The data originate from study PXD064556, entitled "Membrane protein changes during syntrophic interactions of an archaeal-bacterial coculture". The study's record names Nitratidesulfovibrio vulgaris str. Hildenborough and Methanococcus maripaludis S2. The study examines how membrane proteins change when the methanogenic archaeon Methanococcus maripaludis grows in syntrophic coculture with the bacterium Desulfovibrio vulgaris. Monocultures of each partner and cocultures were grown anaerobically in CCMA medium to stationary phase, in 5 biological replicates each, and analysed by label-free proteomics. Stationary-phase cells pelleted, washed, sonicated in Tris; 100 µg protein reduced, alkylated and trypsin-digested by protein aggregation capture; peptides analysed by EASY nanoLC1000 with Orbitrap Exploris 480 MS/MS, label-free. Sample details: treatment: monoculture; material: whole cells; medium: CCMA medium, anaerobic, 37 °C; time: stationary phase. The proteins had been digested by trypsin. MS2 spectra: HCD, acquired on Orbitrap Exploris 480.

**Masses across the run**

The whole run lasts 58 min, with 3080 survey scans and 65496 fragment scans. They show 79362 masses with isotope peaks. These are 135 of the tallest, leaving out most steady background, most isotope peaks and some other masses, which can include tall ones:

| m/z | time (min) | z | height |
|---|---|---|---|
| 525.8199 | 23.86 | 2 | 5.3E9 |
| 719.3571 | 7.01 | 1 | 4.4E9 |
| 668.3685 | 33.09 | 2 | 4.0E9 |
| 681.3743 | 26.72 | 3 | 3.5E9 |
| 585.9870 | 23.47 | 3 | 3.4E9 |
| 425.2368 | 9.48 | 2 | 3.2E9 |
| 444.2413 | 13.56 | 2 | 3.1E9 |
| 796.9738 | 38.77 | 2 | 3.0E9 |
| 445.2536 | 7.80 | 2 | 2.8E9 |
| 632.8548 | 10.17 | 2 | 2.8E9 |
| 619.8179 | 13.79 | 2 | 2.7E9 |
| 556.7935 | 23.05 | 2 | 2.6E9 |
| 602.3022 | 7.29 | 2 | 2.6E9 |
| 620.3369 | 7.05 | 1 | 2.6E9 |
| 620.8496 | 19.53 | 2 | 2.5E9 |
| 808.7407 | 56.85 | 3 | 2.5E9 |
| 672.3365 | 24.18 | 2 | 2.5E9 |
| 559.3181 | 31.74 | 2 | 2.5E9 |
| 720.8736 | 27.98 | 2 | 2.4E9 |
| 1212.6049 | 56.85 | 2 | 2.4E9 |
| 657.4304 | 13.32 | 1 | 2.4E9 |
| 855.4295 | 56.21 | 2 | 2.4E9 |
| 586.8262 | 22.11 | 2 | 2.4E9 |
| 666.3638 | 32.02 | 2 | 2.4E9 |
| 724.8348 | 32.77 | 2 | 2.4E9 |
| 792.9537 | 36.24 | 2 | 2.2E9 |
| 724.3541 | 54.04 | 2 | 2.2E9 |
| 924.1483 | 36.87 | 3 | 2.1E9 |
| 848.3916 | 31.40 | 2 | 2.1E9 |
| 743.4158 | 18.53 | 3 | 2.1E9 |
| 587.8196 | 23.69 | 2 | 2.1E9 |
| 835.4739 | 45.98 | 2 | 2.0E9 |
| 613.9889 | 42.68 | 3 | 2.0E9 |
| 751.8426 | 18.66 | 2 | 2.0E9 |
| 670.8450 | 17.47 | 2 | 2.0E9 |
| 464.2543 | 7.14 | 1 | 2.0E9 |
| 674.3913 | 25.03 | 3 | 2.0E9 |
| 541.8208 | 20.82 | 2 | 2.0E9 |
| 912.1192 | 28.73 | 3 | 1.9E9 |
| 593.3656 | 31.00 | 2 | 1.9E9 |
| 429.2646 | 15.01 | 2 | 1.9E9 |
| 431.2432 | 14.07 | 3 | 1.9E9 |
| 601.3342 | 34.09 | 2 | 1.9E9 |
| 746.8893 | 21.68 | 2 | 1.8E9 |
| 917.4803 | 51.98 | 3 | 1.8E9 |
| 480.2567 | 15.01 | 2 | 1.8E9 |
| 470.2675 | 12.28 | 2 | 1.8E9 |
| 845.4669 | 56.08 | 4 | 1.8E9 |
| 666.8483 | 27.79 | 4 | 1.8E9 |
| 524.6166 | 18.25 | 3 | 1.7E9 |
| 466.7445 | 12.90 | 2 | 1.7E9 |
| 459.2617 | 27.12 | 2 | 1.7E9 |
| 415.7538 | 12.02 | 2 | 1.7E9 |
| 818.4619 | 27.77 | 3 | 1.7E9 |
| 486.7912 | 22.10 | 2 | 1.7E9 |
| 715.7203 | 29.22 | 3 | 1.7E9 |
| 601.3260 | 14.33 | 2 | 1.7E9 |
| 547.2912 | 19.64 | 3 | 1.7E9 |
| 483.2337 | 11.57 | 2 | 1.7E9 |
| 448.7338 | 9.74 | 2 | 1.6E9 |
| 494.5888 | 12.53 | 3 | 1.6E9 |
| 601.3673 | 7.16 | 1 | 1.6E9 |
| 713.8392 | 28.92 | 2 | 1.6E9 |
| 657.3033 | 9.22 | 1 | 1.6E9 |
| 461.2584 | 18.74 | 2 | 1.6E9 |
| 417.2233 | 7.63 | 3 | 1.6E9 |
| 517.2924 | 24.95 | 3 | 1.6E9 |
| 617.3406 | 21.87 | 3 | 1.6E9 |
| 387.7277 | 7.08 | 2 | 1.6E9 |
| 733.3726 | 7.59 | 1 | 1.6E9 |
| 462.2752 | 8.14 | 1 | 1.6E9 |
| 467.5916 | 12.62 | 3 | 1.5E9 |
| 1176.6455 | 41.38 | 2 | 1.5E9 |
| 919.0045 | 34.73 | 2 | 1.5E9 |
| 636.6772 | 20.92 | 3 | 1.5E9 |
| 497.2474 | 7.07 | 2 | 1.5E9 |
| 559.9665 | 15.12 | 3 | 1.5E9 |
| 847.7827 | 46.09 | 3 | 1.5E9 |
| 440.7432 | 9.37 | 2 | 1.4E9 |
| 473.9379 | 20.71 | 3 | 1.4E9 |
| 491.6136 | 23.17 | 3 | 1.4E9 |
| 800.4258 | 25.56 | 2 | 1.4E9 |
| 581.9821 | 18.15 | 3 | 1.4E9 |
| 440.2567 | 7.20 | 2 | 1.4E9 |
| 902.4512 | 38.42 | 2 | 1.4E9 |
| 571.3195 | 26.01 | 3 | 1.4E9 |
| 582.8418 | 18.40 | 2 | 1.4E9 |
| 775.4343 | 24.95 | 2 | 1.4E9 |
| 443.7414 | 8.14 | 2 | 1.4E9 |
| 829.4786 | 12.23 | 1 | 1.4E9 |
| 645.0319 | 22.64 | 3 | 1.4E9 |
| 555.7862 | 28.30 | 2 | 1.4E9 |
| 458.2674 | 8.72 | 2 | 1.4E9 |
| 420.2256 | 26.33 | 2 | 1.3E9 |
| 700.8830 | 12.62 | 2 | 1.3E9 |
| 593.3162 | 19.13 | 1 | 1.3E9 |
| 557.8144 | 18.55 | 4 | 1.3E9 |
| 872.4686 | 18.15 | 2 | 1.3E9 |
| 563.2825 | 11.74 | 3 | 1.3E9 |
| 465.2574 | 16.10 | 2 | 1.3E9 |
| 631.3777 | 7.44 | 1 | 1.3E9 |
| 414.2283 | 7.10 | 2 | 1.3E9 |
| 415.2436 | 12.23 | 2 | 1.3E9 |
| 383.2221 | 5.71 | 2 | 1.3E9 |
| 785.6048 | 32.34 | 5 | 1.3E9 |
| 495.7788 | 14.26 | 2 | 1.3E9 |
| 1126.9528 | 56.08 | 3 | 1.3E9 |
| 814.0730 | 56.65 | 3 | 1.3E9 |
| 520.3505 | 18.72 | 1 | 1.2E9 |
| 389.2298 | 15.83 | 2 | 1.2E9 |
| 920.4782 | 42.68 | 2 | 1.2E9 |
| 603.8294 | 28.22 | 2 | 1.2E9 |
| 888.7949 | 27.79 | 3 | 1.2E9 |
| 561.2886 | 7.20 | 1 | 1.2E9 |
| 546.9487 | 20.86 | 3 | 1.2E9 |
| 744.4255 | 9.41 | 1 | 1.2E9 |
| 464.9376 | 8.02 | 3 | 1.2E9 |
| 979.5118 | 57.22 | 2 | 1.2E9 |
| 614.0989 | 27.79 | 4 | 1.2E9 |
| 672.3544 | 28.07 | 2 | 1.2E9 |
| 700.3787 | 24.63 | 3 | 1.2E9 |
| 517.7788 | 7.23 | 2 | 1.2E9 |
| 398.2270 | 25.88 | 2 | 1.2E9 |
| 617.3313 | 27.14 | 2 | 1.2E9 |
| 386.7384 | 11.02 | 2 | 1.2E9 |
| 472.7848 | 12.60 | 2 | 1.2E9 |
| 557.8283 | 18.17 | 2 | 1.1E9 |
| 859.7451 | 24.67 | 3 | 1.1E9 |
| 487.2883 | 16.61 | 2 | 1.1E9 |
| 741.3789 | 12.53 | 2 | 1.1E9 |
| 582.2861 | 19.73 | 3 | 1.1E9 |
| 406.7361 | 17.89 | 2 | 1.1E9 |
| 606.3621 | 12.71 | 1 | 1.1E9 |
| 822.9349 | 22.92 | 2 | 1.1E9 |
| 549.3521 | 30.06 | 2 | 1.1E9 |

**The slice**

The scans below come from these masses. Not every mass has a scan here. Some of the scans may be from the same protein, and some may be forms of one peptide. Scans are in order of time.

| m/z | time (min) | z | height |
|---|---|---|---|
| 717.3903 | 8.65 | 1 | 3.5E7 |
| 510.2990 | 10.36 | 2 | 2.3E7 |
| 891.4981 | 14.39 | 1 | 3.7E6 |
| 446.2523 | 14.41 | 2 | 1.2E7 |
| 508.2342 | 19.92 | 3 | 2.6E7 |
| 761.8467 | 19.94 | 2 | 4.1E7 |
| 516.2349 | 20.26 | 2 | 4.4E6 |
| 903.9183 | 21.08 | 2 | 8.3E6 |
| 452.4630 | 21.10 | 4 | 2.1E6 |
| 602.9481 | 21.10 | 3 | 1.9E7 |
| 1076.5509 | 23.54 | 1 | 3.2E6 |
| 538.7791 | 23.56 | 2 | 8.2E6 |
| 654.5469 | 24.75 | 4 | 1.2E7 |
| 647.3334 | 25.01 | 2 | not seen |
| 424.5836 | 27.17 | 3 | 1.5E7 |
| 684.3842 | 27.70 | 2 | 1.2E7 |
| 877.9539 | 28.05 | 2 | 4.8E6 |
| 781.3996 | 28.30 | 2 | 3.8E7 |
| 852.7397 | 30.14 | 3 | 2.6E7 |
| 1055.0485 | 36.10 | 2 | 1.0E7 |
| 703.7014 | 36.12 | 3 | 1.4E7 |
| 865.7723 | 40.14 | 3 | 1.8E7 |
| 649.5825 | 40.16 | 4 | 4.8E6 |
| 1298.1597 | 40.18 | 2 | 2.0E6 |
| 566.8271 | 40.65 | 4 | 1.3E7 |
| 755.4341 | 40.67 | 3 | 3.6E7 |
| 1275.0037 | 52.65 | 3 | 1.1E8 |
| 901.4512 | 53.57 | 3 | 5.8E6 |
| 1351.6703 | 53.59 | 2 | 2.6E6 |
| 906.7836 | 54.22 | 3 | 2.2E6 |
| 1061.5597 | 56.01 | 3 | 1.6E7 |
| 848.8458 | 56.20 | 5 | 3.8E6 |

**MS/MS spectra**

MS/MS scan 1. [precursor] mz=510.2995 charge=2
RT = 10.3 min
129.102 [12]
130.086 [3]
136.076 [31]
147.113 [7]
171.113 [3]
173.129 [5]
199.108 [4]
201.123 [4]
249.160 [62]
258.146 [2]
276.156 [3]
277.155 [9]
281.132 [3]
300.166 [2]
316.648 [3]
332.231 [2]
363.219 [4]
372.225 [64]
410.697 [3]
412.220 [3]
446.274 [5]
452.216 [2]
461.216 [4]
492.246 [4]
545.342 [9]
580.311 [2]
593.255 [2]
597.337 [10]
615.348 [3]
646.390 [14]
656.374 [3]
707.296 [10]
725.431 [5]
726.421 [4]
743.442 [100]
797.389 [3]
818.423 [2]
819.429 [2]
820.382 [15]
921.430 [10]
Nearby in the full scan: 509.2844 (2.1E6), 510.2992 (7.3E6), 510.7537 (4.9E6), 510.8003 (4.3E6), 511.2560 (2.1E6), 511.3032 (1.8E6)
Hits:
- YIPTVNGKK (0.99)
Source protein: Hydroxylamine reductase (hcp, Q6LZA9)
Fragment matches:
129.102 y1-H2O
130.086 y1-NH3
136.076 imm(Y)
147.113 y1
171.113 internal-PT-CO
173.129 internal-TV-CO
199.108 internal-PT
201.123 internal-TV
249.160 a2
277.155 b2
300.166 internal-NGK
332.231 y3
363.219 y7-H2O^2+
372.225 y7^2+
412.220 internal-PTVN
446.274 y4
545.342 y5
597.337 internal-PTVNGK
646.390 y6
725.431 y7-H2O
726.421 y7-NH3
743.442 y7

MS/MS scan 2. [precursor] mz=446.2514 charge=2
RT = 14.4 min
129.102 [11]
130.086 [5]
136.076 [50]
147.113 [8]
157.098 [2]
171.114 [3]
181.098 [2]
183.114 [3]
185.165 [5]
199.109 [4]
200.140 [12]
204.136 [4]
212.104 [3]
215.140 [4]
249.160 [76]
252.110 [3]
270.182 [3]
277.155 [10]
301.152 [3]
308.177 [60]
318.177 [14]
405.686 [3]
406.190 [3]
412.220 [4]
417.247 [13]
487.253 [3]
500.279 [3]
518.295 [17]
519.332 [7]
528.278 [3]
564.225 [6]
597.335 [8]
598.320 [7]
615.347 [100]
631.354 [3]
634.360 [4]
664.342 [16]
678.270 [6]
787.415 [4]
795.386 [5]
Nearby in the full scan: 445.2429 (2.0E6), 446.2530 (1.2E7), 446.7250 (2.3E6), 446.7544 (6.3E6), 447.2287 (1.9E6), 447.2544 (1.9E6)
Against scan 1, the neutral mass is about 128.10 Da lighter. Recurring here: scan 1's b2 and y1. Shifted by that mass: that scan's y3 to 204.136 (y2 here), y4 to 318.177 (y3 here), y5 to 417.247 (y4 here), y6 to 518.295 (y5 here), y7 to 615.347 (y6 here).
Hits:
- YIPTVNGK (0.99)
Source protein: Hydroxylamine reductase (hcp, Q6LZA9)
Fragment matches:
129.102 y1-H2O
130.086 y1-NH3
136.076 imm(Y)
147.113 y1
171.114 internal-PT-CO
181.098 internal-PT-H2O
199.109 internal-PT
204.136 y2
249.160 a2
277.155 b2
301.152 y3-NH3
308.177 y6^2+
318.177 y3
412.220 internal-PTVN
417.247 y4
500.279 y5-H2O
518.295 y5
597.335 y6-H2O
598.320 y6-NH3
615.347 y6

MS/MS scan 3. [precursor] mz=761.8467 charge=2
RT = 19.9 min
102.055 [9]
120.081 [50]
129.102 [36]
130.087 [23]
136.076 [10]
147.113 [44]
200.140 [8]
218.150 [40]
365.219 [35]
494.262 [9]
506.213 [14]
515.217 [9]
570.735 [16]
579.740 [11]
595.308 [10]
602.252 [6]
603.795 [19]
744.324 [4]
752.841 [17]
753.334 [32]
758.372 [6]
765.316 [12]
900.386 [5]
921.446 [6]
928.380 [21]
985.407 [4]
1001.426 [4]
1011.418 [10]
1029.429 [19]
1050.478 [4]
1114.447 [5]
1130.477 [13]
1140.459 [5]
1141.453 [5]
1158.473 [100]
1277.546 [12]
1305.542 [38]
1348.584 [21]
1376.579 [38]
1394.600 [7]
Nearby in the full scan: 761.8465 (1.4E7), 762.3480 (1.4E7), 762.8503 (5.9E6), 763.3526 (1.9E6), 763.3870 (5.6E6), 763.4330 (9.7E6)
Hits:
- NSDREYYTEFAK (0.99)
Source protein: Hydroxylamine reductase (hcp, Q6LZA9)
Fragment matches:
102.055 imm(E)
120.081 imm(F)
129.102 y1-H2O
130.087 y1-NH3
136.076 imm(Y)
147.113 y1
200.140 y2-H2O
218.150 y2
365.219 y3
494.262 y4
506.213 b8-H2O^2+
515.217 b8^2+
570.735 b9-H2O^2+
579.740 b9^2+
595.308 y5
602.252 b5
603.795 y9^2+
752.841 p-H2O^2+
753.334 p-NH3^2+
758.372 y6
765.316 b6
900.386 a7
928.380 b7
1011.418 b8-H2O
1029.429 b8
1050.478 y8
1130.477 a9
1140.459 b9-H2O
1141.453 b9-NH3
1158.473 b9
1277.546 a10
1305.542 b10
1348.584 a11
1376.579 b11

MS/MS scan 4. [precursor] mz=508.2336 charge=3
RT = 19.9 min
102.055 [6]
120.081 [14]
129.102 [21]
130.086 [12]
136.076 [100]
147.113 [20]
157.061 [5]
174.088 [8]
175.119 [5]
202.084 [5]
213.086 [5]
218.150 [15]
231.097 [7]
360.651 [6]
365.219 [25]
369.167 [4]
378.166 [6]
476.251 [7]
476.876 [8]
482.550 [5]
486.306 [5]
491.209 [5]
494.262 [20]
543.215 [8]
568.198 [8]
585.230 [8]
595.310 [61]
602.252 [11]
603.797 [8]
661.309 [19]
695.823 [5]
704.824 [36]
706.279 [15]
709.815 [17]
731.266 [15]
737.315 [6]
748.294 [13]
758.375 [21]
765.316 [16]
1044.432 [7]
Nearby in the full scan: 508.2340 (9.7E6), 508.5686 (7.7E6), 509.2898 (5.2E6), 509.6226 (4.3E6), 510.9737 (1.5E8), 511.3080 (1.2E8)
The same neutral mass as scan 3, at another charge and at about the same time. The peaks in common include that scan's b6, y1, y2, y3, y4, y5, y6 and y9^2+.
Hits:
- NSDREYYTEFAK (0.99)
Source protein: Hydroxylamine reductase (hcp, Q6LZA9)
Fragment matches:
102.055 imm(E)
120.081 imm(F)
129.102 y1-H2O
130.086 y1-NH3
136.076 imm(Y)
147.113 y1
174.088 a2
202.084 b2
213.086 internal-TE-H2O
218.150 y2
231.097 internal-TE
365.219 y3
378.166 internal-TEF
476.251 y4-H2O
494.262 y4
585.230 b5-NH3
595.310 y5
602.252 b5
603.797 y9^2+
661.309 y10^2+
695.823 y11-H2O^2+
704.824 y11^2+
748.294 b6-NH3
758.375 y6
765.316 b6

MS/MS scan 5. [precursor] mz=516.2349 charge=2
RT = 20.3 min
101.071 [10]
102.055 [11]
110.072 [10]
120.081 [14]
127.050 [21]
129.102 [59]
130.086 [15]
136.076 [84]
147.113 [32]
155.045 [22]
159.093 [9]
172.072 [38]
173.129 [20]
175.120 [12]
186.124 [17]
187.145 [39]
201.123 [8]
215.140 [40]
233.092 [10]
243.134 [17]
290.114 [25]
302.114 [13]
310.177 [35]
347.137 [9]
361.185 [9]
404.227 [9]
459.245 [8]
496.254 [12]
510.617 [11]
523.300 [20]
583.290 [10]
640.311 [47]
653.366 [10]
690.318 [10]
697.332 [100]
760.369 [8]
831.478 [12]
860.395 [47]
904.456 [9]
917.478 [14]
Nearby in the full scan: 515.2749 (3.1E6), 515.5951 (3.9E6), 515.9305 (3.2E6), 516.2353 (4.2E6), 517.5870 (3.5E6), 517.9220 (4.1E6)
Hits:
- GNYGGSWYK (0.99)
Source protein: Hydroxylamine reductase (hcp, Q6LZA9)
Fragment matches:
129.102 y1-H2O
130.086 y1-NH3
136.076 imm(Y)
147.113 y1
155.045 b2-NH3
159.093 imm(W)
172.072 b2
310.177 y2
496.254 y3
583.290 y4
640.311 y5
697.332 y6
860.395 y7

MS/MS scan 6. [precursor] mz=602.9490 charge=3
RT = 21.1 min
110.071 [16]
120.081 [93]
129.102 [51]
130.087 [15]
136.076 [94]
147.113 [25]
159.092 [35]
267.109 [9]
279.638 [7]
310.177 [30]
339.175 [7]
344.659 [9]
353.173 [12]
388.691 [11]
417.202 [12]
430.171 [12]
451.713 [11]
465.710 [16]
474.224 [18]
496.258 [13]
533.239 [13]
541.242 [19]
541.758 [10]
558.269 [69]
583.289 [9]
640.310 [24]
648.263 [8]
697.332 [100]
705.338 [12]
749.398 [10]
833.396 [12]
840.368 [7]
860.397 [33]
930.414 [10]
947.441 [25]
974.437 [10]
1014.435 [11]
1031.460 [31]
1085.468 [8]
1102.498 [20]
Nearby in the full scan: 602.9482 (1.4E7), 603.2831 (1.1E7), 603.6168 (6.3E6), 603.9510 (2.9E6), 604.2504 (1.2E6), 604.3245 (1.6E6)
Relative to scan 5, this peptide measures about 775.37 Da heavier. The peaks in common include scan 5's y1, y2, y3, y4, y5, y6 and y7. Moved by the same mass: scan 5's b2 to 947.441 (b8 here).
Hits:
- KYEHFAGNYGGSWYK (0.99)
Source protein: Hydroxylamine reductase (hcp, Q6LZA9)
Fragment matches:
110.071 imm(H)
120.081 imm(F)
129.102 y1-H2O
130.087 y1-NH3
136.076 imm(Y)
147.113 y1
159.092 imm(W)
267.109 internal-EH
279.638 b4^2+
310.177 y2
344.659 b5-NH3^2+
353.173 b5^2+
388.691 b6^2+
417.202 b7^2+
430.171 internal-YEH
465.710 b8-NH3^2+
474.224 b8^2+
496.258 y3
541.242 b4-NH3
558.269 b4
583.289 y4
640.310 y5
697.332 y6
705.338 b5
833.396 b7
860.397 y7
930.414 b8-NH3
947.441 b8
974.437 y8
1014.435 y9-NH3
1031.460 y9
1085.468 y10-NH3
1102.498 y10

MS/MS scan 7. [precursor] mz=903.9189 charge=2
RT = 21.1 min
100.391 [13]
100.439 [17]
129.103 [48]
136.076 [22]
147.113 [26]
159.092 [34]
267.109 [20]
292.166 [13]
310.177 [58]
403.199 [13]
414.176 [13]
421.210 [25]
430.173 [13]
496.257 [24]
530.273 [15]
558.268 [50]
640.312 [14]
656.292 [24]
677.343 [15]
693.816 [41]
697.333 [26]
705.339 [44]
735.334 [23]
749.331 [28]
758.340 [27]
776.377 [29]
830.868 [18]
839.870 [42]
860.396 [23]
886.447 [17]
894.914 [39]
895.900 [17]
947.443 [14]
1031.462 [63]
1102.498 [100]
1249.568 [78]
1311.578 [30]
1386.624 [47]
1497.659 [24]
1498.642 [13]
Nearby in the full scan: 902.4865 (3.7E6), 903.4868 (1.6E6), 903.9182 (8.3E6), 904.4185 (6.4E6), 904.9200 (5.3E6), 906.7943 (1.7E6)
Same neutral mass as scan 6, at another charge and at about the same time. Shared peaks include scan 6's y1, y2, y3, y5, y6, y7, y9 and y10.
Hits:
- KYEHFAGNYGGSWYK (0.99)
Source protein: Hydroxylamine reductase (hcp, Q6LZA9)
Fragment matches:
129.103 y1-H2O
136.076 imm(Y)
147.113 y1
159.092 imm(W)
267.109 internal-EH
292.166 b2
310.177 y2
403.199 b3-H2O
414.176 internal-EHF
421.210 b3
430.173 internal-YEH
496.257 y3
530.273 a4
558.268 b4
640.312 y5
656.292 b12^2+
677.343 a5
693.816 y12^2+
697.333 y6
705.339 b5
749.331 b13^2+
758.340 y13^2+
776.377 b6
830.868 b14^2+
839.870 y14^2+
860.396 y7
894.914 p-H2O^2+
947.443 b8
1031.462 y9
1102.498 y10
1249.568 y11
1311.578 b12
1386.624 y12
1497.659 b13
1498.642 y13-NH3

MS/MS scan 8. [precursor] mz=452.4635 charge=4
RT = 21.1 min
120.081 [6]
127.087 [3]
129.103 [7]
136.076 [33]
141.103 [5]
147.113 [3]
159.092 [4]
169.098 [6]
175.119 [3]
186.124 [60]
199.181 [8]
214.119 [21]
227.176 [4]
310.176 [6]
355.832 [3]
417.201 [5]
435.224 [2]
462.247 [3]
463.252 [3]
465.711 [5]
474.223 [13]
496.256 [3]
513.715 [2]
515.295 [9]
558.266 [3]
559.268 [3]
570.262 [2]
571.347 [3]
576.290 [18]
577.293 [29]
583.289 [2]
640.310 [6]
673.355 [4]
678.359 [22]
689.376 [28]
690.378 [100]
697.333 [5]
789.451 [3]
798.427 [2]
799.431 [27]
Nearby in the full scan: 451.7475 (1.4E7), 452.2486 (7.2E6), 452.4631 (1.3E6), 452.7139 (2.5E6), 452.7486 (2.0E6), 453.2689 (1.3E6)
The same neutral mass as scan 6, in a different charge state and at about the same time. The peaks in common include that scan's b7^2+, b8^2+, y1, y2, y3, y4, y5 and y6.
Hits:
- KYEHFAGNYGGSWYK (0.99)
Source protein: Hydroxylamine reductase (hcp, Q6LZA9)
Fragment matches:
120.081 imm(F)
129.103 y1-H2O
136.076 imm(Y)
147.113 y1
159.092 imm(W)
310.176 y2
417.201 b7^2+
465.711 b8-NH3^2+
474.223 b8^2+
496.256 y3
558.266 b4
583.289 y4
640.310 y5
697.333 y6

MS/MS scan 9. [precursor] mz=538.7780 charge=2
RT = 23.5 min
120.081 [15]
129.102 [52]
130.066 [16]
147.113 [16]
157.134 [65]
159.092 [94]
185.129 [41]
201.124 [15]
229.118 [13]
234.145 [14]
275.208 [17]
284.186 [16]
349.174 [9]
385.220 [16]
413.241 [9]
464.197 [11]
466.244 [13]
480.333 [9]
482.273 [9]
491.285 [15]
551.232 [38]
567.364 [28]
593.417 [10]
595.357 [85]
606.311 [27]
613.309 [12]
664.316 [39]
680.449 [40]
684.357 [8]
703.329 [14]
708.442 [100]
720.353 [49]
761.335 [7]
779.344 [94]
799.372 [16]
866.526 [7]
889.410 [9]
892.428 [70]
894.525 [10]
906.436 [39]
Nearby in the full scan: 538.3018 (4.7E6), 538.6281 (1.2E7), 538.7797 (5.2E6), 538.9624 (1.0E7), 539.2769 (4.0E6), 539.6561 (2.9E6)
Hits:
- ALIDISDDSK (0.99)
Source protein: Hydroxylamine reductase (hcp, Q6LZA9)
Fragment matches:
129.102 y1-H2O
147.113 y1
157.134 a2
185.129 b2
234.145 y2
349.174 y3
413.241 b4
464.197 y4
551.232 y5
664.316 y6
761.335 y7-H2O
779.344 y7
892.428 y8
Likely also present: DLRPIIWNDSEKK (3+, m/z 538.63): b2 229.118, y2 275.208, b3 385.220, b4 482.273, y4 491.285, b5 595.357, y5 606.311, b6 708.442, y6 720.353, b7 894.525, y7 906.436

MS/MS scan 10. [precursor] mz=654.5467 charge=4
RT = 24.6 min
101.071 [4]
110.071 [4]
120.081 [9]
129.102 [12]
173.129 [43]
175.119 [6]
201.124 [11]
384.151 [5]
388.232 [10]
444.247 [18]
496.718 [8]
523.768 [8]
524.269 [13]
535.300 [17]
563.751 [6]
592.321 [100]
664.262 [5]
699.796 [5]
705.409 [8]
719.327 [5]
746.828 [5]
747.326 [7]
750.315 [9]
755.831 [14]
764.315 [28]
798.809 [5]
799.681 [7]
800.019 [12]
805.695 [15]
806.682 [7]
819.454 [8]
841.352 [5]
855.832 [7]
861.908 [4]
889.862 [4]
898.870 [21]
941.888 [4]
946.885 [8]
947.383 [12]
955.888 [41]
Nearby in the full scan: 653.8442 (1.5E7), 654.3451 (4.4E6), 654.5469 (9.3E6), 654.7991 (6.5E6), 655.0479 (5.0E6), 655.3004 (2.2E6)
Hits: unassigned

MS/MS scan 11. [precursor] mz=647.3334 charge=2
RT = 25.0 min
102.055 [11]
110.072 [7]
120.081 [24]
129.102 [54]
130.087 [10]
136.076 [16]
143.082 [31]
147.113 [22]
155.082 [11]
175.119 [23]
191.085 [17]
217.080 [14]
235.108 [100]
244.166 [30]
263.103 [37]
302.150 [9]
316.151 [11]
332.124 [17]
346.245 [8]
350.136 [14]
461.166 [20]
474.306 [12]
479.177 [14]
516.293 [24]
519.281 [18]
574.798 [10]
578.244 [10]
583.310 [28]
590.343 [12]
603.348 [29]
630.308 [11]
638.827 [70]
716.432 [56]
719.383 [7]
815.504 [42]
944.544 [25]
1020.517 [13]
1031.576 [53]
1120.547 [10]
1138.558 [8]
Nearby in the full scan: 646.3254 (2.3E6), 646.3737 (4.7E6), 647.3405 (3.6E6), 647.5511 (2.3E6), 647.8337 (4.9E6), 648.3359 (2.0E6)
Hits:
- DFSEVIEQAKK (0.90)
Source protein: Hydroxylamine reductase (hcp, Q6LZA9)
Fragment matches:
102.055 imm(E)
120.081 imm(F)
129.102 y1-H2O
130.087 y1-NH3
147.113 y1
235.108 a2
263.103 b2
316.151 internal-SEV
332.124 b3-H2O
346.245 y3
350.136 b3
461.166 b4-H2O
474.306 y4
479.177 b4
516.293 y9^2+
578.244 b5
603.348 y5
638.827 p-NH3^2+
716.432 y6
815.504 y7
944.544 y8
1031.576 y9

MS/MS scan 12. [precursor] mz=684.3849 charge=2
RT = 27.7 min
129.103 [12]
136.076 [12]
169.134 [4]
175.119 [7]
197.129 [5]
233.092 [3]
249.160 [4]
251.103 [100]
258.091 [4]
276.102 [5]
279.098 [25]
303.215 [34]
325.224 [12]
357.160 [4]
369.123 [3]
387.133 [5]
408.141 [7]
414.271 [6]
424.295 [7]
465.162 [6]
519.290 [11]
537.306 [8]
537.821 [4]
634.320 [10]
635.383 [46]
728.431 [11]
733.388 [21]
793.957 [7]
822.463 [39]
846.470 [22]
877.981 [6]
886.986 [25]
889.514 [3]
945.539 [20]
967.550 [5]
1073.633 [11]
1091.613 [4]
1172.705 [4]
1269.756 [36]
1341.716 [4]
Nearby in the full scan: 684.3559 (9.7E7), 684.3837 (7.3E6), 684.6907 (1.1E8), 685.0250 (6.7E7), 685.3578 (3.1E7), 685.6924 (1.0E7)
Hits:
- IYTTGVVGYPGLK (0.45)
- IYTTGVVGYPGIK (0.45)
Source protein: Hydroxylamine reductase (hcp, Q6LZA9)
Fragment matches for the leading candidate:
129.103 y1-H2O
136.076 imm(Y)
249.160 a2
414.271 y4
537.306 y11-H2O^2+
889.514 y9
1091.613 y11
Likely also present: DYEGMSVPVKVIVDTDKR (3+, m/z 684.35): y1 175.119, b2 279.098, y2 303.215, b3 408.141, b4 465.162, y4 519.290, y6 733.388, y7 846.470, y8 945.539, y9 1073.633, y10 1172.705, y11 1269.756

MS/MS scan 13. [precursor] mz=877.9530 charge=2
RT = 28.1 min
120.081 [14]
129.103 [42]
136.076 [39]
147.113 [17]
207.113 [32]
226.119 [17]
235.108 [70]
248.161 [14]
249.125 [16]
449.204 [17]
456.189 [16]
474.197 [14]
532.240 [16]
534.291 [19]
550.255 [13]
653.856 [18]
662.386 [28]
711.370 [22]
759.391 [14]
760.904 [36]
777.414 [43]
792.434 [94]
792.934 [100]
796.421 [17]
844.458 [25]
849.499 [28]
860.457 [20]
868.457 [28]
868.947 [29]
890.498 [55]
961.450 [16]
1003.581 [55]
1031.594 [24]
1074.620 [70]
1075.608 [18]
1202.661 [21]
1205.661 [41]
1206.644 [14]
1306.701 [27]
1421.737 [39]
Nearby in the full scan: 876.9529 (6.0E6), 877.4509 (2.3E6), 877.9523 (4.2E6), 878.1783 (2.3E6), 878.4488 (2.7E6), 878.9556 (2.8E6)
Hits:
- YAVDTMALLDKANTTK (0.99)
Source protein: Hydroxylamine reductase (hcp, Q6LZA9)
Fragment matches:
129.103 y1-H2O
136.076 imm(Y)
147.113 y1
207.113 a2
235.108 b2
248.161 y2
449.204 b4
532.240 b5-H2O
534.291 y5
550.255 b5
653.856 y12^2+
662.386 y6
711.370 y13^2+
760.904 y14^2+
777.414 y7
796.421 y15^2+
868.947 p-H2O^2+
890.498 y8
1003.581 y9
1074.620 y10
1205.661 y11
1306.701 y12
1421.737 y13

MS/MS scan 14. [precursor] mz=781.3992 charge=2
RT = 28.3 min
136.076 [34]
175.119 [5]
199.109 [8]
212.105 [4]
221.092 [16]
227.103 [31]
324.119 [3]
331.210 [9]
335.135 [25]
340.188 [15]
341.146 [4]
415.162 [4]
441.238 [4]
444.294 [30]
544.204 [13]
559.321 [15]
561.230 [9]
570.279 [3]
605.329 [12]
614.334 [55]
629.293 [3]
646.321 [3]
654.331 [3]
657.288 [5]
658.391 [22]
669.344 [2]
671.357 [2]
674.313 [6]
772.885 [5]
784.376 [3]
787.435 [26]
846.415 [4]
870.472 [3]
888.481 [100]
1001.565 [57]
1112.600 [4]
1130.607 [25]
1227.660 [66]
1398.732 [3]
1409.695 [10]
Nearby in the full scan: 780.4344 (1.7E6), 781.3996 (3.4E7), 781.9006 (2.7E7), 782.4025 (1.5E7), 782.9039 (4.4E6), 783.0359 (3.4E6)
Hits:
- YGNPEITEVDIGVR (0.99)
Source protein: Hydroxylamine reductase (hcp, Q6LZA9)
Fragment matches:
136.076 imm(Y)
175.119 y1
199.109 internal-PE-CO
212.105 internal-NP
221.092 b2
227.103 internal-PE
331.210 y3
335.135 b3
340.188 internal-PEI
341.146 internal-NPE
415.162 b4-NH3
441.238 internal-PEIT
444.294 y4
544.204 b5-NH3
559.321 y5
561.230 b5
570.279 internal-PEITE
605.329 y11-H2O^2+
614.334 y11^2+
646.321 a6
657.288 b6-NH3
658.391 y6
669.344 internal-PEITEV
671.357 y12^2+
674.313 b6
772.885 p-NH3^2+
787.435 y7
870.472 y8-H2O
888.481 y8
1001.565 y9
1112.600 y10-H2O
1130.607 y10
1227.660 y11
1398.732 y13

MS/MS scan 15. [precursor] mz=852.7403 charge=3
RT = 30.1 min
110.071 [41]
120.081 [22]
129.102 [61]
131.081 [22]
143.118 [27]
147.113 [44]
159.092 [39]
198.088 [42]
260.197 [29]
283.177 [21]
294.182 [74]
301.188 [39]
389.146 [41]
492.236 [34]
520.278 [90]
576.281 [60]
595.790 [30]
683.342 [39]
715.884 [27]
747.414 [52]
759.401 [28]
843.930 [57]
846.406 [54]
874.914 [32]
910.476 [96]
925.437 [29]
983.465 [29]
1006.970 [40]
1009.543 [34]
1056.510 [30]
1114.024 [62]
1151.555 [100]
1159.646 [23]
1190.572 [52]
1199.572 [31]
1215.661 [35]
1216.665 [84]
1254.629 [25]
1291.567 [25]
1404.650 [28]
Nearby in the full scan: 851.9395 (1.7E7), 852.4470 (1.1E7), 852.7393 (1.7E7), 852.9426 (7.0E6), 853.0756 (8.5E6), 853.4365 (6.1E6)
Hits:
- GTGIDVYTHSEMLPAHYYPEFK picked at isotope +1 (0.99)
Source protein: Hydroxylamine reductase (hcp, Q6LZA9)
Fragment matches:
110.071 imm(H)
120.081 imm(F)
129.102 y1-H2O
131.081 a2
147.113 y1
198.088 b3-H2O
294.182 y2
492.236 y7^2+
520.278 y4
576.281 y9^2+
683.342 y5
846.406 y6
874.914 y14^2+
925.437 y15^2+
983.465 y7
1006.970 y16^2+
1056.510 y17^2+
1114.024 y18^2+
1151.555 y9
1291.567 b12
1404.650 b13

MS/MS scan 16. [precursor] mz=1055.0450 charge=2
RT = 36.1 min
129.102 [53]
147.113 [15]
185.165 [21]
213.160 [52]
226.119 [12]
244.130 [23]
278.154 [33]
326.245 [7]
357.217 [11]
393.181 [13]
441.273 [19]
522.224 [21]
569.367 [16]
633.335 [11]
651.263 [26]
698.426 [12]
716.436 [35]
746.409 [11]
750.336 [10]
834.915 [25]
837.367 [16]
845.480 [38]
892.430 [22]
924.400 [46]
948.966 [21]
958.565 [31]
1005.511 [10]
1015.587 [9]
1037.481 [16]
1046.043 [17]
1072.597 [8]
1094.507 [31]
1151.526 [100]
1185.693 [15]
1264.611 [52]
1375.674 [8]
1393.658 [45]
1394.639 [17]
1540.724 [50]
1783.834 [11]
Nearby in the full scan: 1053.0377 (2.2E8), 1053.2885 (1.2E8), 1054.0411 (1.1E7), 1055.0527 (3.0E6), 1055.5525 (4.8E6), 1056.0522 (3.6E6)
Hits:
- VLIDKFELGGISSVEEDMK (0.99)
Source protein: Hydroxylamine reductase (hcp, Q6LZA9)
Fragment matches:
129.102 y1-H2O
147.113 y1
185.165 a2
213.160 b2
244.130 internal-DK
278.154 y2
326.245 b3
357.217 internal-IDK
393.181 y3
441.273 b4
522.224 y4
569.367 b5
651.263 y5
698.426 b6-H2O
716.436 b6
750.336 y6
834.915 y15^2+
837.367 y7
845.480 b7
892.430 y16^2+
924.400 y8
948.966 y17^2+
958.565 b8
1005.511 y18^2+
1015.587 b9
1037.481 y9
1046.043 p-H2O^2+
1072.597 b10
1094.507 y10
1151.526 y11
1185.693 b11
1264.611 y12
1393.658 y13
1540.724 y14
1783.834 y16

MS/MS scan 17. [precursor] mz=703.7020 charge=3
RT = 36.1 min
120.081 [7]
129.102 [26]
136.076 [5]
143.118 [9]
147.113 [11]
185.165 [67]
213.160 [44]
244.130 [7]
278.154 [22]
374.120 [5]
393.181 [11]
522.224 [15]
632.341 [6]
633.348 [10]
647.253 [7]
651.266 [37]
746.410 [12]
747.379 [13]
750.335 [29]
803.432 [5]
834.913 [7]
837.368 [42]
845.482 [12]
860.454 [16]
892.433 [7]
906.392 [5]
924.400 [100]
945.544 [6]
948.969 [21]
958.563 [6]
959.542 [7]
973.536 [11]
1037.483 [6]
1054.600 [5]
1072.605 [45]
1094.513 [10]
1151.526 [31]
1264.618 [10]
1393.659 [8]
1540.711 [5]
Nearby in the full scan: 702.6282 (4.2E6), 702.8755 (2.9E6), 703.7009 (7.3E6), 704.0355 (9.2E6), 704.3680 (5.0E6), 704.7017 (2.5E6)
Same neutral mass as scan 16, in a different charge state and at about the same time. Shared peaks include scan 16's y10, y11, y12, y13, y14, y15^2+, y16^2+ and y17^2+.
Hits:
- VLIDKFELGGISSVEEDMK (0.99)
Source protein: Hydroxylamine reductase (hcp, Q6LZA9)
Fragment matches:
120.081 imm(F)
129.102 y1-H2O
147.113 y1
185.165 a2
213.160 b2
244.130 internal-DK
278.154 y2
374.120 internal-EED
393.181 y3
522.224 y4
651.266 y5
750.335 y6
834.913 y15^2+
837.368 y7
845.482 b7
892.433 y16^2+
906.392 y8-H2O
924.400 y8
948.969 y17^2+
958.563 b8
1037.483 y9
1054.600 b10-H2O
1072.605 b10
1094.513 y10
1151.526 y11
1264.618 y12
1393.659 y13
1540.711 y14

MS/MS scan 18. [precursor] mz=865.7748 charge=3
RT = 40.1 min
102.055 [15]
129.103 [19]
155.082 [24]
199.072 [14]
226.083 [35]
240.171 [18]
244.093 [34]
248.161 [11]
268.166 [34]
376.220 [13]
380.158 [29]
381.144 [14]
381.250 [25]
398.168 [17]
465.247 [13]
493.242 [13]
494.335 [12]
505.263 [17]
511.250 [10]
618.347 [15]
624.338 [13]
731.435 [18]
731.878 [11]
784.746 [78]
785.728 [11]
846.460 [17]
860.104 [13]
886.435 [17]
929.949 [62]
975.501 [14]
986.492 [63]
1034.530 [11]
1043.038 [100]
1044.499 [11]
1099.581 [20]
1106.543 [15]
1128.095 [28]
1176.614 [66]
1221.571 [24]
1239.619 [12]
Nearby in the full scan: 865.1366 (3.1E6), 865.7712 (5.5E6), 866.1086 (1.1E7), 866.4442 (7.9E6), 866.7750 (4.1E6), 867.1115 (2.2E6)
Hits:
- ENPGILISGHDLKDMEDLLEQTK (0.99)
Source protein: Hydroxylamine reductase (hcp, Q6LZA9)
Fragment matches:
102.055 a1
129.103 y1-H2O
155.082 internal-PG
226.083 b2-H2O
244.093 b2
248.161 y2
268.166 internal-PGI
376.220 y3
380.158 b4-H2O
381.144 b4-NH3
381.250 internal-PGIL
398.168 b4
493.242 b5-H2O
494.335 internal-PGILI
505.263 y4
511.250 b5
618.347 y5
624.338 b6
731.435 y6
731.878 y12^2+
784.746 y21^3+
846.460 y7
860.104 p-NH3^3+
886.435 y15^2+
929.949 y16^2+
975.501 y8
986.492 y17^2+
1043.038 y18^2+
1099.581 y19^2+
1106.543 y9
1128.095 y20^2+
1176.614 y21^2+
1221.571 y10

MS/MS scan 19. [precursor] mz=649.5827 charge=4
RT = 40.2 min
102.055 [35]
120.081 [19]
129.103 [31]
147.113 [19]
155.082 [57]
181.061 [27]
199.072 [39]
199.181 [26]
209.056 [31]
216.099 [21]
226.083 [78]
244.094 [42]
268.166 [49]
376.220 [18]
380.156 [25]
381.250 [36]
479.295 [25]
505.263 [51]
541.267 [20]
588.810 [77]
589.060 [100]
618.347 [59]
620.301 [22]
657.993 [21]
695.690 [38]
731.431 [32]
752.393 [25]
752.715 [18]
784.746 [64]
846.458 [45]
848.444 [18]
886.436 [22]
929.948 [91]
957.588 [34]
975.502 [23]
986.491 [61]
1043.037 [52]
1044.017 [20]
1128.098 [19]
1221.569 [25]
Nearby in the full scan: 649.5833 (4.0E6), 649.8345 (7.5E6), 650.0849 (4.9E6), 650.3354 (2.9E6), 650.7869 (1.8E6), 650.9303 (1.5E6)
Same neutral mass as scan 18, in a different charge state and at about the same time. Recurring here: that scan's y7, y8, y10, y15^2+, y16^2+, y17^2+, y18^2+ and y21^3+.
Hits:
- ENPGILISGHDLKDMEDLLEQTK (0.99)
Source protein: Hydroxylamine reductase (hcp, Q6LZA9)
Fragment matches:
102.055 a1
129.103 y1-H2O
147.113 y1
155.082 internal-PG
216.099 a2
226.083 b2-H2O
244.094 b2
268.166 internal-PGI
376.220 y3
380.156 b4-H2O
381.250 internal-PGIL
505.263 y4
588.810 y21^4+
589.060 y21^4+ 13C
618.347 y5
620.301 y16^3+
657.993 y17^3+
695.690 y18^3+
731.431 y6
752.393 y20^3+
784.746 y21^3+
846.458 y7
886.436 y15^2+
929.948 y16^2+
975.502 y8
986.491 y17^2+
1043.037 y18^2+
1221.569 y10

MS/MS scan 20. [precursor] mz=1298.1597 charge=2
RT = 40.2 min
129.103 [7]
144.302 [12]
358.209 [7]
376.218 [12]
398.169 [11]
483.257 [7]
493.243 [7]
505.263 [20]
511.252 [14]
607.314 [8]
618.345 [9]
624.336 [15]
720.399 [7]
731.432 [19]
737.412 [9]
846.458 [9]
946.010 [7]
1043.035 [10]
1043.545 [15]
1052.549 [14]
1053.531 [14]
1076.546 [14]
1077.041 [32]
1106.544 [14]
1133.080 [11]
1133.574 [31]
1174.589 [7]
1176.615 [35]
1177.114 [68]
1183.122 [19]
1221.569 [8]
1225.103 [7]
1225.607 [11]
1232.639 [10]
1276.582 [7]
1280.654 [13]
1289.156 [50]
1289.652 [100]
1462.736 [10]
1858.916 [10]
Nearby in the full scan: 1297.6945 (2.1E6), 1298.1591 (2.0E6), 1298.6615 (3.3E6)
Same neutral mass as scan 18, at another charge and at about the same time. The peaks in common include that scan's y4, y5, y6, y7, y9, y10, y18^2+ and y21^2+.
Hits:
- ENPGILISGHDLKDMEDLLEQTK (0.99)
Source protein: Hydroxylamine reductase (hcp, Q6LZA9)
Fragment matches:
129.103 y1-H2O
358.209 y3-H2O
376.218 y3
398.169 b4
483.257 a5
493.243 b5-H2O
505.263 y4
511.252 b5
607.314 b6-NH3
618.345 y5
624.336 b6
720.399 b7-NH3
731.432 y6
737.412 b7
846.458 y7
1043.035 y18^2+
1043.545 y18^2+ 13C
1106.544 y9
1133.574 b11
1174.589 b21^2+
1176.615 y21^2+
1177.114 y21^2+ 13C
1221.569 y10
1225.103 b22^2+
1225.607 b22^2+ 13C
1289.156 p-H2O^2+
1289.652 p-NH3^2+
1462.736 y12

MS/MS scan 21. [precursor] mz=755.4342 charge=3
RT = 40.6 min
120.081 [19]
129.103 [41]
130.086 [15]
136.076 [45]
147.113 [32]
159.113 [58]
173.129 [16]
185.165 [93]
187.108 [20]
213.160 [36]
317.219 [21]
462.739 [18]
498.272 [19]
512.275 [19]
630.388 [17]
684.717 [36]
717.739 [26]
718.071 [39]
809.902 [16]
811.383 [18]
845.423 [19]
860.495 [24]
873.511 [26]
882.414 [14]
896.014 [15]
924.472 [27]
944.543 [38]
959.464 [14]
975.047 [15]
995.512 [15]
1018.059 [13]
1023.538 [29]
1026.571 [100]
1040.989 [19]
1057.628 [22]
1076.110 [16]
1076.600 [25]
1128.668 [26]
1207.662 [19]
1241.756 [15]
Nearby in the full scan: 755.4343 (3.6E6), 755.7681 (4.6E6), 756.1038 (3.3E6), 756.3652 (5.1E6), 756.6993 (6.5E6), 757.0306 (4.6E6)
Hits:
- IVGGFAHNQVLALADKVVDAVK (0.99)
Source protein: Hydroxylamine reductase (hcp, Q6LZA9)
Fragment matches:
120.081 imm(F)
129.103 y1-H2O
130.086 y1-NH3
147.113 y1
159.113 y3^2+
185.165 a2
213.160 b2
317.219 y3
462.739 b9^2+
512.275 b10^2+
630.388 y6
684.717 y20^3+
717.739 y21^3+
718.071 y21^3+ 13C
860.495 y16^2+
873.511 y8
896.014 y17^2+
924.472 b9
944.543 y9
1018.059 y20-NH3^2+
1023.538 b10
1026.571 y20^2+
1057.628 y10
1076.110 y21^2+
1128.668 y11
1207.662 b12
1241.756 y12

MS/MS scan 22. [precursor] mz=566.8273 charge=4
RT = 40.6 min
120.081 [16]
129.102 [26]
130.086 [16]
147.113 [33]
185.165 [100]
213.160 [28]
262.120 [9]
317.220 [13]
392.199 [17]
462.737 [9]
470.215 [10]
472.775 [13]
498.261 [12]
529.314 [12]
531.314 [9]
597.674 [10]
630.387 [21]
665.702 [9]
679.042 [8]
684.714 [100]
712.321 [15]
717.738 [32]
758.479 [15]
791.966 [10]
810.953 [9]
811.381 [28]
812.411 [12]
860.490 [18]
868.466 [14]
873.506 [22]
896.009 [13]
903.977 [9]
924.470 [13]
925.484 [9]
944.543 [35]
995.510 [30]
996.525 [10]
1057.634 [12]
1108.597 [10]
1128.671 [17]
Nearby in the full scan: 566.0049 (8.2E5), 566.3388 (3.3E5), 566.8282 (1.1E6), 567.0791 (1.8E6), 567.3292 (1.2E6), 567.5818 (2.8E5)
Same neutral mass as scan 21, in a different charge state and at about the same time. Shared peaks include that scan's y8, y9, y10, y11, y16^2+, y17^2+, y20^3+ and y21^3+.
Hits:
- IVGGFAHNQVLALADKVVDAVK (0.99)
Source protein: Hydroxylamine reductase (hcp, Q6LZA9)
Fragment matches:
120.081 imm(F)
129.102 y1-H2O
130.086 y1-NH3
147.113 y1
185.165 a2
213.160 b2
262.120 internal-GGF
317.220 y3
462.737 b9^2+
470.215 internal-FAHN
472.775 y9^2+
529.314 y10^2+
531.314 y5
597.674 y17^3+
630.387 y6
665.702 y19^3+
684.714 y20^3+
717.738 y21^3+
758.479 y7
791.966 y15^2+
860.490 y16^2+
873.506 y8
896.009 y17^2+
924.470 b9
944.543 y9
1057.634 y10
1128.671 y11

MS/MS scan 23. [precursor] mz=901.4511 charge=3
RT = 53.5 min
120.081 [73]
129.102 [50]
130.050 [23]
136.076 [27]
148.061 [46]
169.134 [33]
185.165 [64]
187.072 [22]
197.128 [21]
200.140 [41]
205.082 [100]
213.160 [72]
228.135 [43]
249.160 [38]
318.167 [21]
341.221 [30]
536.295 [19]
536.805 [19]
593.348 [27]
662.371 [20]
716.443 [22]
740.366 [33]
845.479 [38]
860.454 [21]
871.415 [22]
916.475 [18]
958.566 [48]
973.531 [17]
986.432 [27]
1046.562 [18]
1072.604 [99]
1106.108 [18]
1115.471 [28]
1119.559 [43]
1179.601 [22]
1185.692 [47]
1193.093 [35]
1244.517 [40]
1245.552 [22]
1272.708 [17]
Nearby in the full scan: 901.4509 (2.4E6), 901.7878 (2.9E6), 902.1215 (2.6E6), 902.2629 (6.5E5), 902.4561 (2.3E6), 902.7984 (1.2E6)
Compared with scan 17, this peptide measures about 593.25 Da heavier. Shared peaks include that scan's b2, b7, b8 and b10. Shifted by that mass: that scan's y1 to 740.366 (y6 here), y2 to 871.415 (y7 here), y3 to 986.432 (y8 here), y4 to 1115.471 (y9 here), y5 to 1244.517 (y10 here).
Hits:
- VLIDKFELGGISSVEEDMKM(+15.99)FLGE (0.95)
Source protein: Hydroxylamine reductase (hcp, Q6LZA9)
Fragment matches:
120.081 imm(F)
130.050 y1-H2O
148.061 y1
185.165 a2
187.072 y2-H2O
205.082 y2
213.160 b2
228.135 internal-LGG
318.167 y3
341.221 internal-LGGI
536.295 internal-KM(+15.99)FL
536.805 b10^2+
593.348 b11^2+
716.443 b6
740.366 y6
845.479 b7
871.415 y7
916.475 b17^2+
958.566 b8
986.432 y8
1072.604 b10
1115.471 y9
1119.559 b20^2+
1185.692 b11
1193.093 b21^2+
1244.517 y10
1272.708 b12

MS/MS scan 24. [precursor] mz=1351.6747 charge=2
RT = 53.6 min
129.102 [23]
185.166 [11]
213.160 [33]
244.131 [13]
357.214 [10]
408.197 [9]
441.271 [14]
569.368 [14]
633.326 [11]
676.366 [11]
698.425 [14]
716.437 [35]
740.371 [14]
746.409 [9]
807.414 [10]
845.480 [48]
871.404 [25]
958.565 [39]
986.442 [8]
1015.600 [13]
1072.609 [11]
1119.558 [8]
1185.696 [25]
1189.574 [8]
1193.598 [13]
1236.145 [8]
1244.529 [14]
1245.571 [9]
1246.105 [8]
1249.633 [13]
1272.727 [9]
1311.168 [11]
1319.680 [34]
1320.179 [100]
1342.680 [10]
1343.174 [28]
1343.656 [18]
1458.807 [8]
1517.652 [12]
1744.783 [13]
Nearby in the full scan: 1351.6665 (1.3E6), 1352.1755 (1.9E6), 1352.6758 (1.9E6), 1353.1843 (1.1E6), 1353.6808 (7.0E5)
The same neutral mass as scan 23, in a different charge state and at about the same time. The peaks in common include scan 23's b10, b11, b12, b20^2+, y6, y7, y8 and y10.
Hits:
- VLIDKFELGGISSVEEDMKM(+15.99)FLGE (0.95)
Source protein: Hydroxylamine reductase (hcp, Q6LZA9)
Fragment matches:
185.166 a2
213.160 b2
244.131 internal-DK
357.214 internal-IDK
408.197 internal-M(+15.99)FL
441.271 b4
569.368 b5
676.366 y6-CH4SO
698.425 b6-H2O
716.437 b6
740.371 y6
807.414 y7-CH4SO
845.480 b7
871.404 y7
958.565 b8
986.442 y8
1015.600 b9
1072.609 b10
1119.558 b20^2+
1185.696 b11
1244.529 y10
1249.633 b22^2+
1272.727 b12
1319.680 p-CH4SO^2+
1320.179 p-CH4SO^2+ 13C
1342.680 p-H2O^2+
1343.174 p-NH3^2+
1458.807 b14
1517.652 y13
1744.783 y16

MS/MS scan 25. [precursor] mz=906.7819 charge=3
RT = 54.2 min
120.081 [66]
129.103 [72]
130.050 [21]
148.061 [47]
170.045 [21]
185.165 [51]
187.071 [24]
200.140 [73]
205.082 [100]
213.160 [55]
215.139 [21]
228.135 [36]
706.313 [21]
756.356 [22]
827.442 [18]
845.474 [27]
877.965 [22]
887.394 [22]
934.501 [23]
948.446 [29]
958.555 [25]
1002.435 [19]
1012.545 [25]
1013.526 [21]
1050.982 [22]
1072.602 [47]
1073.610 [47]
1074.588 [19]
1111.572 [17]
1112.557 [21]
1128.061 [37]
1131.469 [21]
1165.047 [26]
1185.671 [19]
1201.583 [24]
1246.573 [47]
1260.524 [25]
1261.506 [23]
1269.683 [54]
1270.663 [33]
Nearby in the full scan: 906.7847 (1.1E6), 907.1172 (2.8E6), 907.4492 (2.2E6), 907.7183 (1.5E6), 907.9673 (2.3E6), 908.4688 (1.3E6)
Against scan 24, this peptide measures about 15.99 Da heavier. Shared peaks include scan 24's b2, b7, b8, b10 and b11. Shifted by that mass: scan 24's y7 to 887.394, y8 to 1002.435, y10 to 1260.524.
Hits:
- VLIDKFELGGISSVEEDM(+15.99)KM(+15.99)FLGE (0.90)
Source protein: Hydroxylamine reductase (hcp, Q6LZA9)
Fragment matches:
120.081 imm(F)
130.050 y1-H2O
148.061 y1
185.165 a2
187.071 y2-H2O
205.082 y2
213.160 b2
228.135 internal-LGG
845.474 b7
887.394 y7
958.555 b8
1002.435 y8
1072.602 b10
1073.610 b10 13C
1131.469 y9
1185.671 b11
1260.524 y10

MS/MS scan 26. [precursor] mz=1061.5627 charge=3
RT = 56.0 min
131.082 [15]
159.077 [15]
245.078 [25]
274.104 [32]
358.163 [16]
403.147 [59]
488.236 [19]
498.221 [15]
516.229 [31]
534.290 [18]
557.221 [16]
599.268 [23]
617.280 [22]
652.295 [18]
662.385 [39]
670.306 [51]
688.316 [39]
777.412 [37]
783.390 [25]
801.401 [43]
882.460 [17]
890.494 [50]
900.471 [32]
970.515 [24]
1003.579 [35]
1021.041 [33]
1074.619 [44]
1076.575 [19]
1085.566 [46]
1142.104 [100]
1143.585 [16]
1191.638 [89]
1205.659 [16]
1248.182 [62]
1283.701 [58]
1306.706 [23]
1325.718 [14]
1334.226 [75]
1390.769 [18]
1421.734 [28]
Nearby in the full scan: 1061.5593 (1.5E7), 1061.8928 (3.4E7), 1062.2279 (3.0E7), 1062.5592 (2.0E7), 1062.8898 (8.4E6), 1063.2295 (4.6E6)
Relative to scan 13, the neutral mass is about 1427.77 Da heavier. Shared peaks include scan 13's y6, y7, y8, y9, y10, y11, y12 and y13.
Hits:
- SADELTALVLETGKYAVDTMALLDKANTTK (0.99)
Source protein: Hydroxylamine reductase (hcp, Q6LZA9)
Fragment matches:
131.082 a2
159.077 b2
245.078 internal-DE
274.104 b3
358.163 internal-DEL
403.147 b4
488.236 a5
498.221 b5-H2O
516.229 b5
534.290 y5
599.268 b6-H2O
617.280 b6
662.385 y6
670.306 b7-H2O
688.316 b7
777.412 y7
783.390 b8-H2O
801.401 b8
882.460 b9-H2O
890.494 y8
900.471 b9
970.515 y18^2+
1003.579 y9
1021.041 y19^2+
1074.619 y10
1085.566 y20^2+
1142.104 y21^2+
1191.638 y22^2+
1205.659 y11
1248.182 y23^2+
1283.701 y24^2+
1306.706 y12
1325.718 y25-NH3^2+
1334.226 y25^2+
1390.769 y26^2+
1421.734 y13

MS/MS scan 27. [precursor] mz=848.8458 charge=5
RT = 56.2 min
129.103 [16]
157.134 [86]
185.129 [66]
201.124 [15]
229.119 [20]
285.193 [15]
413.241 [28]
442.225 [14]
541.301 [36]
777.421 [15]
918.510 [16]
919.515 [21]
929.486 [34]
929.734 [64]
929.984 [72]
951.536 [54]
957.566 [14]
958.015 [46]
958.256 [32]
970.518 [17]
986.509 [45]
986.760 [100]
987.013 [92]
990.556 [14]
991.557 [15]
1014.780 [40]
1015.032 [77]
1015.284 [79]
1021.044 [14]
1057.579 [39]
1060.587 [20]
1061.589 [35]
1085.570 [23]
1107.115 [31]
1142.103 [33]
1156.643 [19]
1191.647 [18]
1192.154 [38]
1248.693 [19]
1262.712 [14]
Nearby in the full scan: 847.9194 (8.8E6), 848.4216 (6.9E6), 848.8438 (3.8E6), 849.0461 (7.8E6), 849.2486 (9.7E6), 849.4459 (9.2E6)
Compared with scan 26, this peptide measures about 1057.53 Da heavier. Shared peaks include that scan's y7, y18^2+, y19^2+, y20^2+, y21^2+ and y22^2+.
Hits:
- ALIDISDDSKSADELTALVLETGKYAVDTMALLDKANTTK (0.60)
Source protein: Hydroxylamine reductase (hcp, Q6LZA9), if the peptide is right
Fragment matches:
129.103 y1-H2O
157.134 a2
185.129 b2
413.241 b4
777.421 y7
929.984 b18^2+
970.518 y18^2+
1021.044 y19^2+
1057.579 y10-NH3
1085.570 y20^2+
1142.103 y21^2+
1191.647 y22^2+
1192.154 y22^2+ 13C

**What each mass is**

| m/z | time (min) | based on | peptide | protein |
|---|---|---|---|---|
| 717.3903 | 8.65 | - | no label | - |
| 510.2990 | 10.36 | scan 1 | YIPTVNGKK | hcp |
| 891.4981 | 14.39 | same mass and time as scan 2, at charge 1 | YIPTVNGK | hcp |
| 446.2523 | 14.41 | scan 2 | YIPTVNGK | hcp |
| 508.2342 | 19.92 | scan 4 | NSDREYYTEFAK | hcp |
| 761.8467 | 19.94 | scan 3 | NSDREYYTEFAK | hcp |
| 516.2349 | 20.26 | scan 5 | GNYGGSWYK | hcp |
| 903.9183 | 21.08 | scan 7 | KYEHFAGNYGGSWYK | hcp |
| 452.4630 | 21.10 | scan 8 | KYEHFAGNYGGSWYK | hcp |
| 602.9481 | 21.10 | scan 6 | KYEHFAGNYGGSWYK | hcp |
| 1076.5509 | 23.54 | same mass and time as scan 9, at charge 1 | ALIDISDDSK | hcp |
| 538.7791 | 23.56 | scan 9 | ALIDISDDSK | hcp |
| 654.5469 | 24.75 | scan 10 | no label | - |
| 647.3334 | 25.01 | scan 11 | DFSEVIEQAKK | hcp |
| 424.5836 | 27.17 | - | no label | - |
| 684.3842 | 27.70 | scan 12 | IYTTGVVGYPGLK (I or L uncertain) | hcp |
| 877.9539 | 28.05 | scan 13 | YAVDTMALLDKANTTK | hcp |
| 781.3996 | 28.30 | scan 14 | YGNPEITEVDIGVR | hcp |
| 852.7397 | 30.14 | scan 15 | GTGIDVYTHSEMLPAHYYPEFK picked at isotope +1 | hcp |
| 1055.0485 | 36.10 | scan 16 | VLIDKFELGGISSVEEDMK | hcp |
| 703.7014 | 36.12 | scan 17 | VLIDKFELGGISSVEEDMK | hcp |
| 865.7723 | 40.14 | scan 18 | ENPGILISGHDLKDMEDLLEQTK | hcp |
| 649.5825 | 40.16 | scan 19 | ENPGILISGHDLKDMEDLLEQTK | hcp |
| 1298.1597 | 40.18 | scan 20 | ENPGILISGHDLKDMEDLLEQTK | hcp |
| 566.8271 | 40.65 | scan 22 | IVGGFAHNQVLALADKVVDAVK | hcp |
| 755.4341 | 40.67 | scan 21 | IVGGFAHNQVLALADKVVDAVK | hcp |
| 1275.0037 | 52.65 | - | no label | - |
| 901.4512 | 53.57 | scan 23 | VLIDKFELGGISSVEEDMKM(+15.99)FLGE | hcp |
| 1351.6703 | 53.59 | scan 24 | VLIDKFELGGISSVEEDMKM(+15.99)FLGE | hcp |
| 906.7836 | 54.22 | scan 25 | VLIDKFELGGISSVEEDM(+15.99)KM(+15.99)FLGE | hcp |
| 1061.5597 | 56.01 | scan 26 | SADELTALVLETGKYAVDTMALLDKANTTK | hcp |
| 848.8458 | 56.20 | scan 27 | ALIDISDDSKSADELTALVLETGKYAVDTMALLDKANTTK (uncertain) | hcp, if the peptide is right |

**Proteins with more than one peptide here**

- Scans 1, 2, 3, 4, 5, 6, 7, 8, 9, 11, 12, 13, 14, 15, 16, 17, 18, 19, 20, 21, 22, 23, 24, 25 and 26: 16 peptides of Hydroxylamine reductase (hcp, Q6LZA9). These scans cover residues 179-292, 322-354, 366-387, 404-415 and 523-546 of its 546 residues. Scan 27 may belong here too.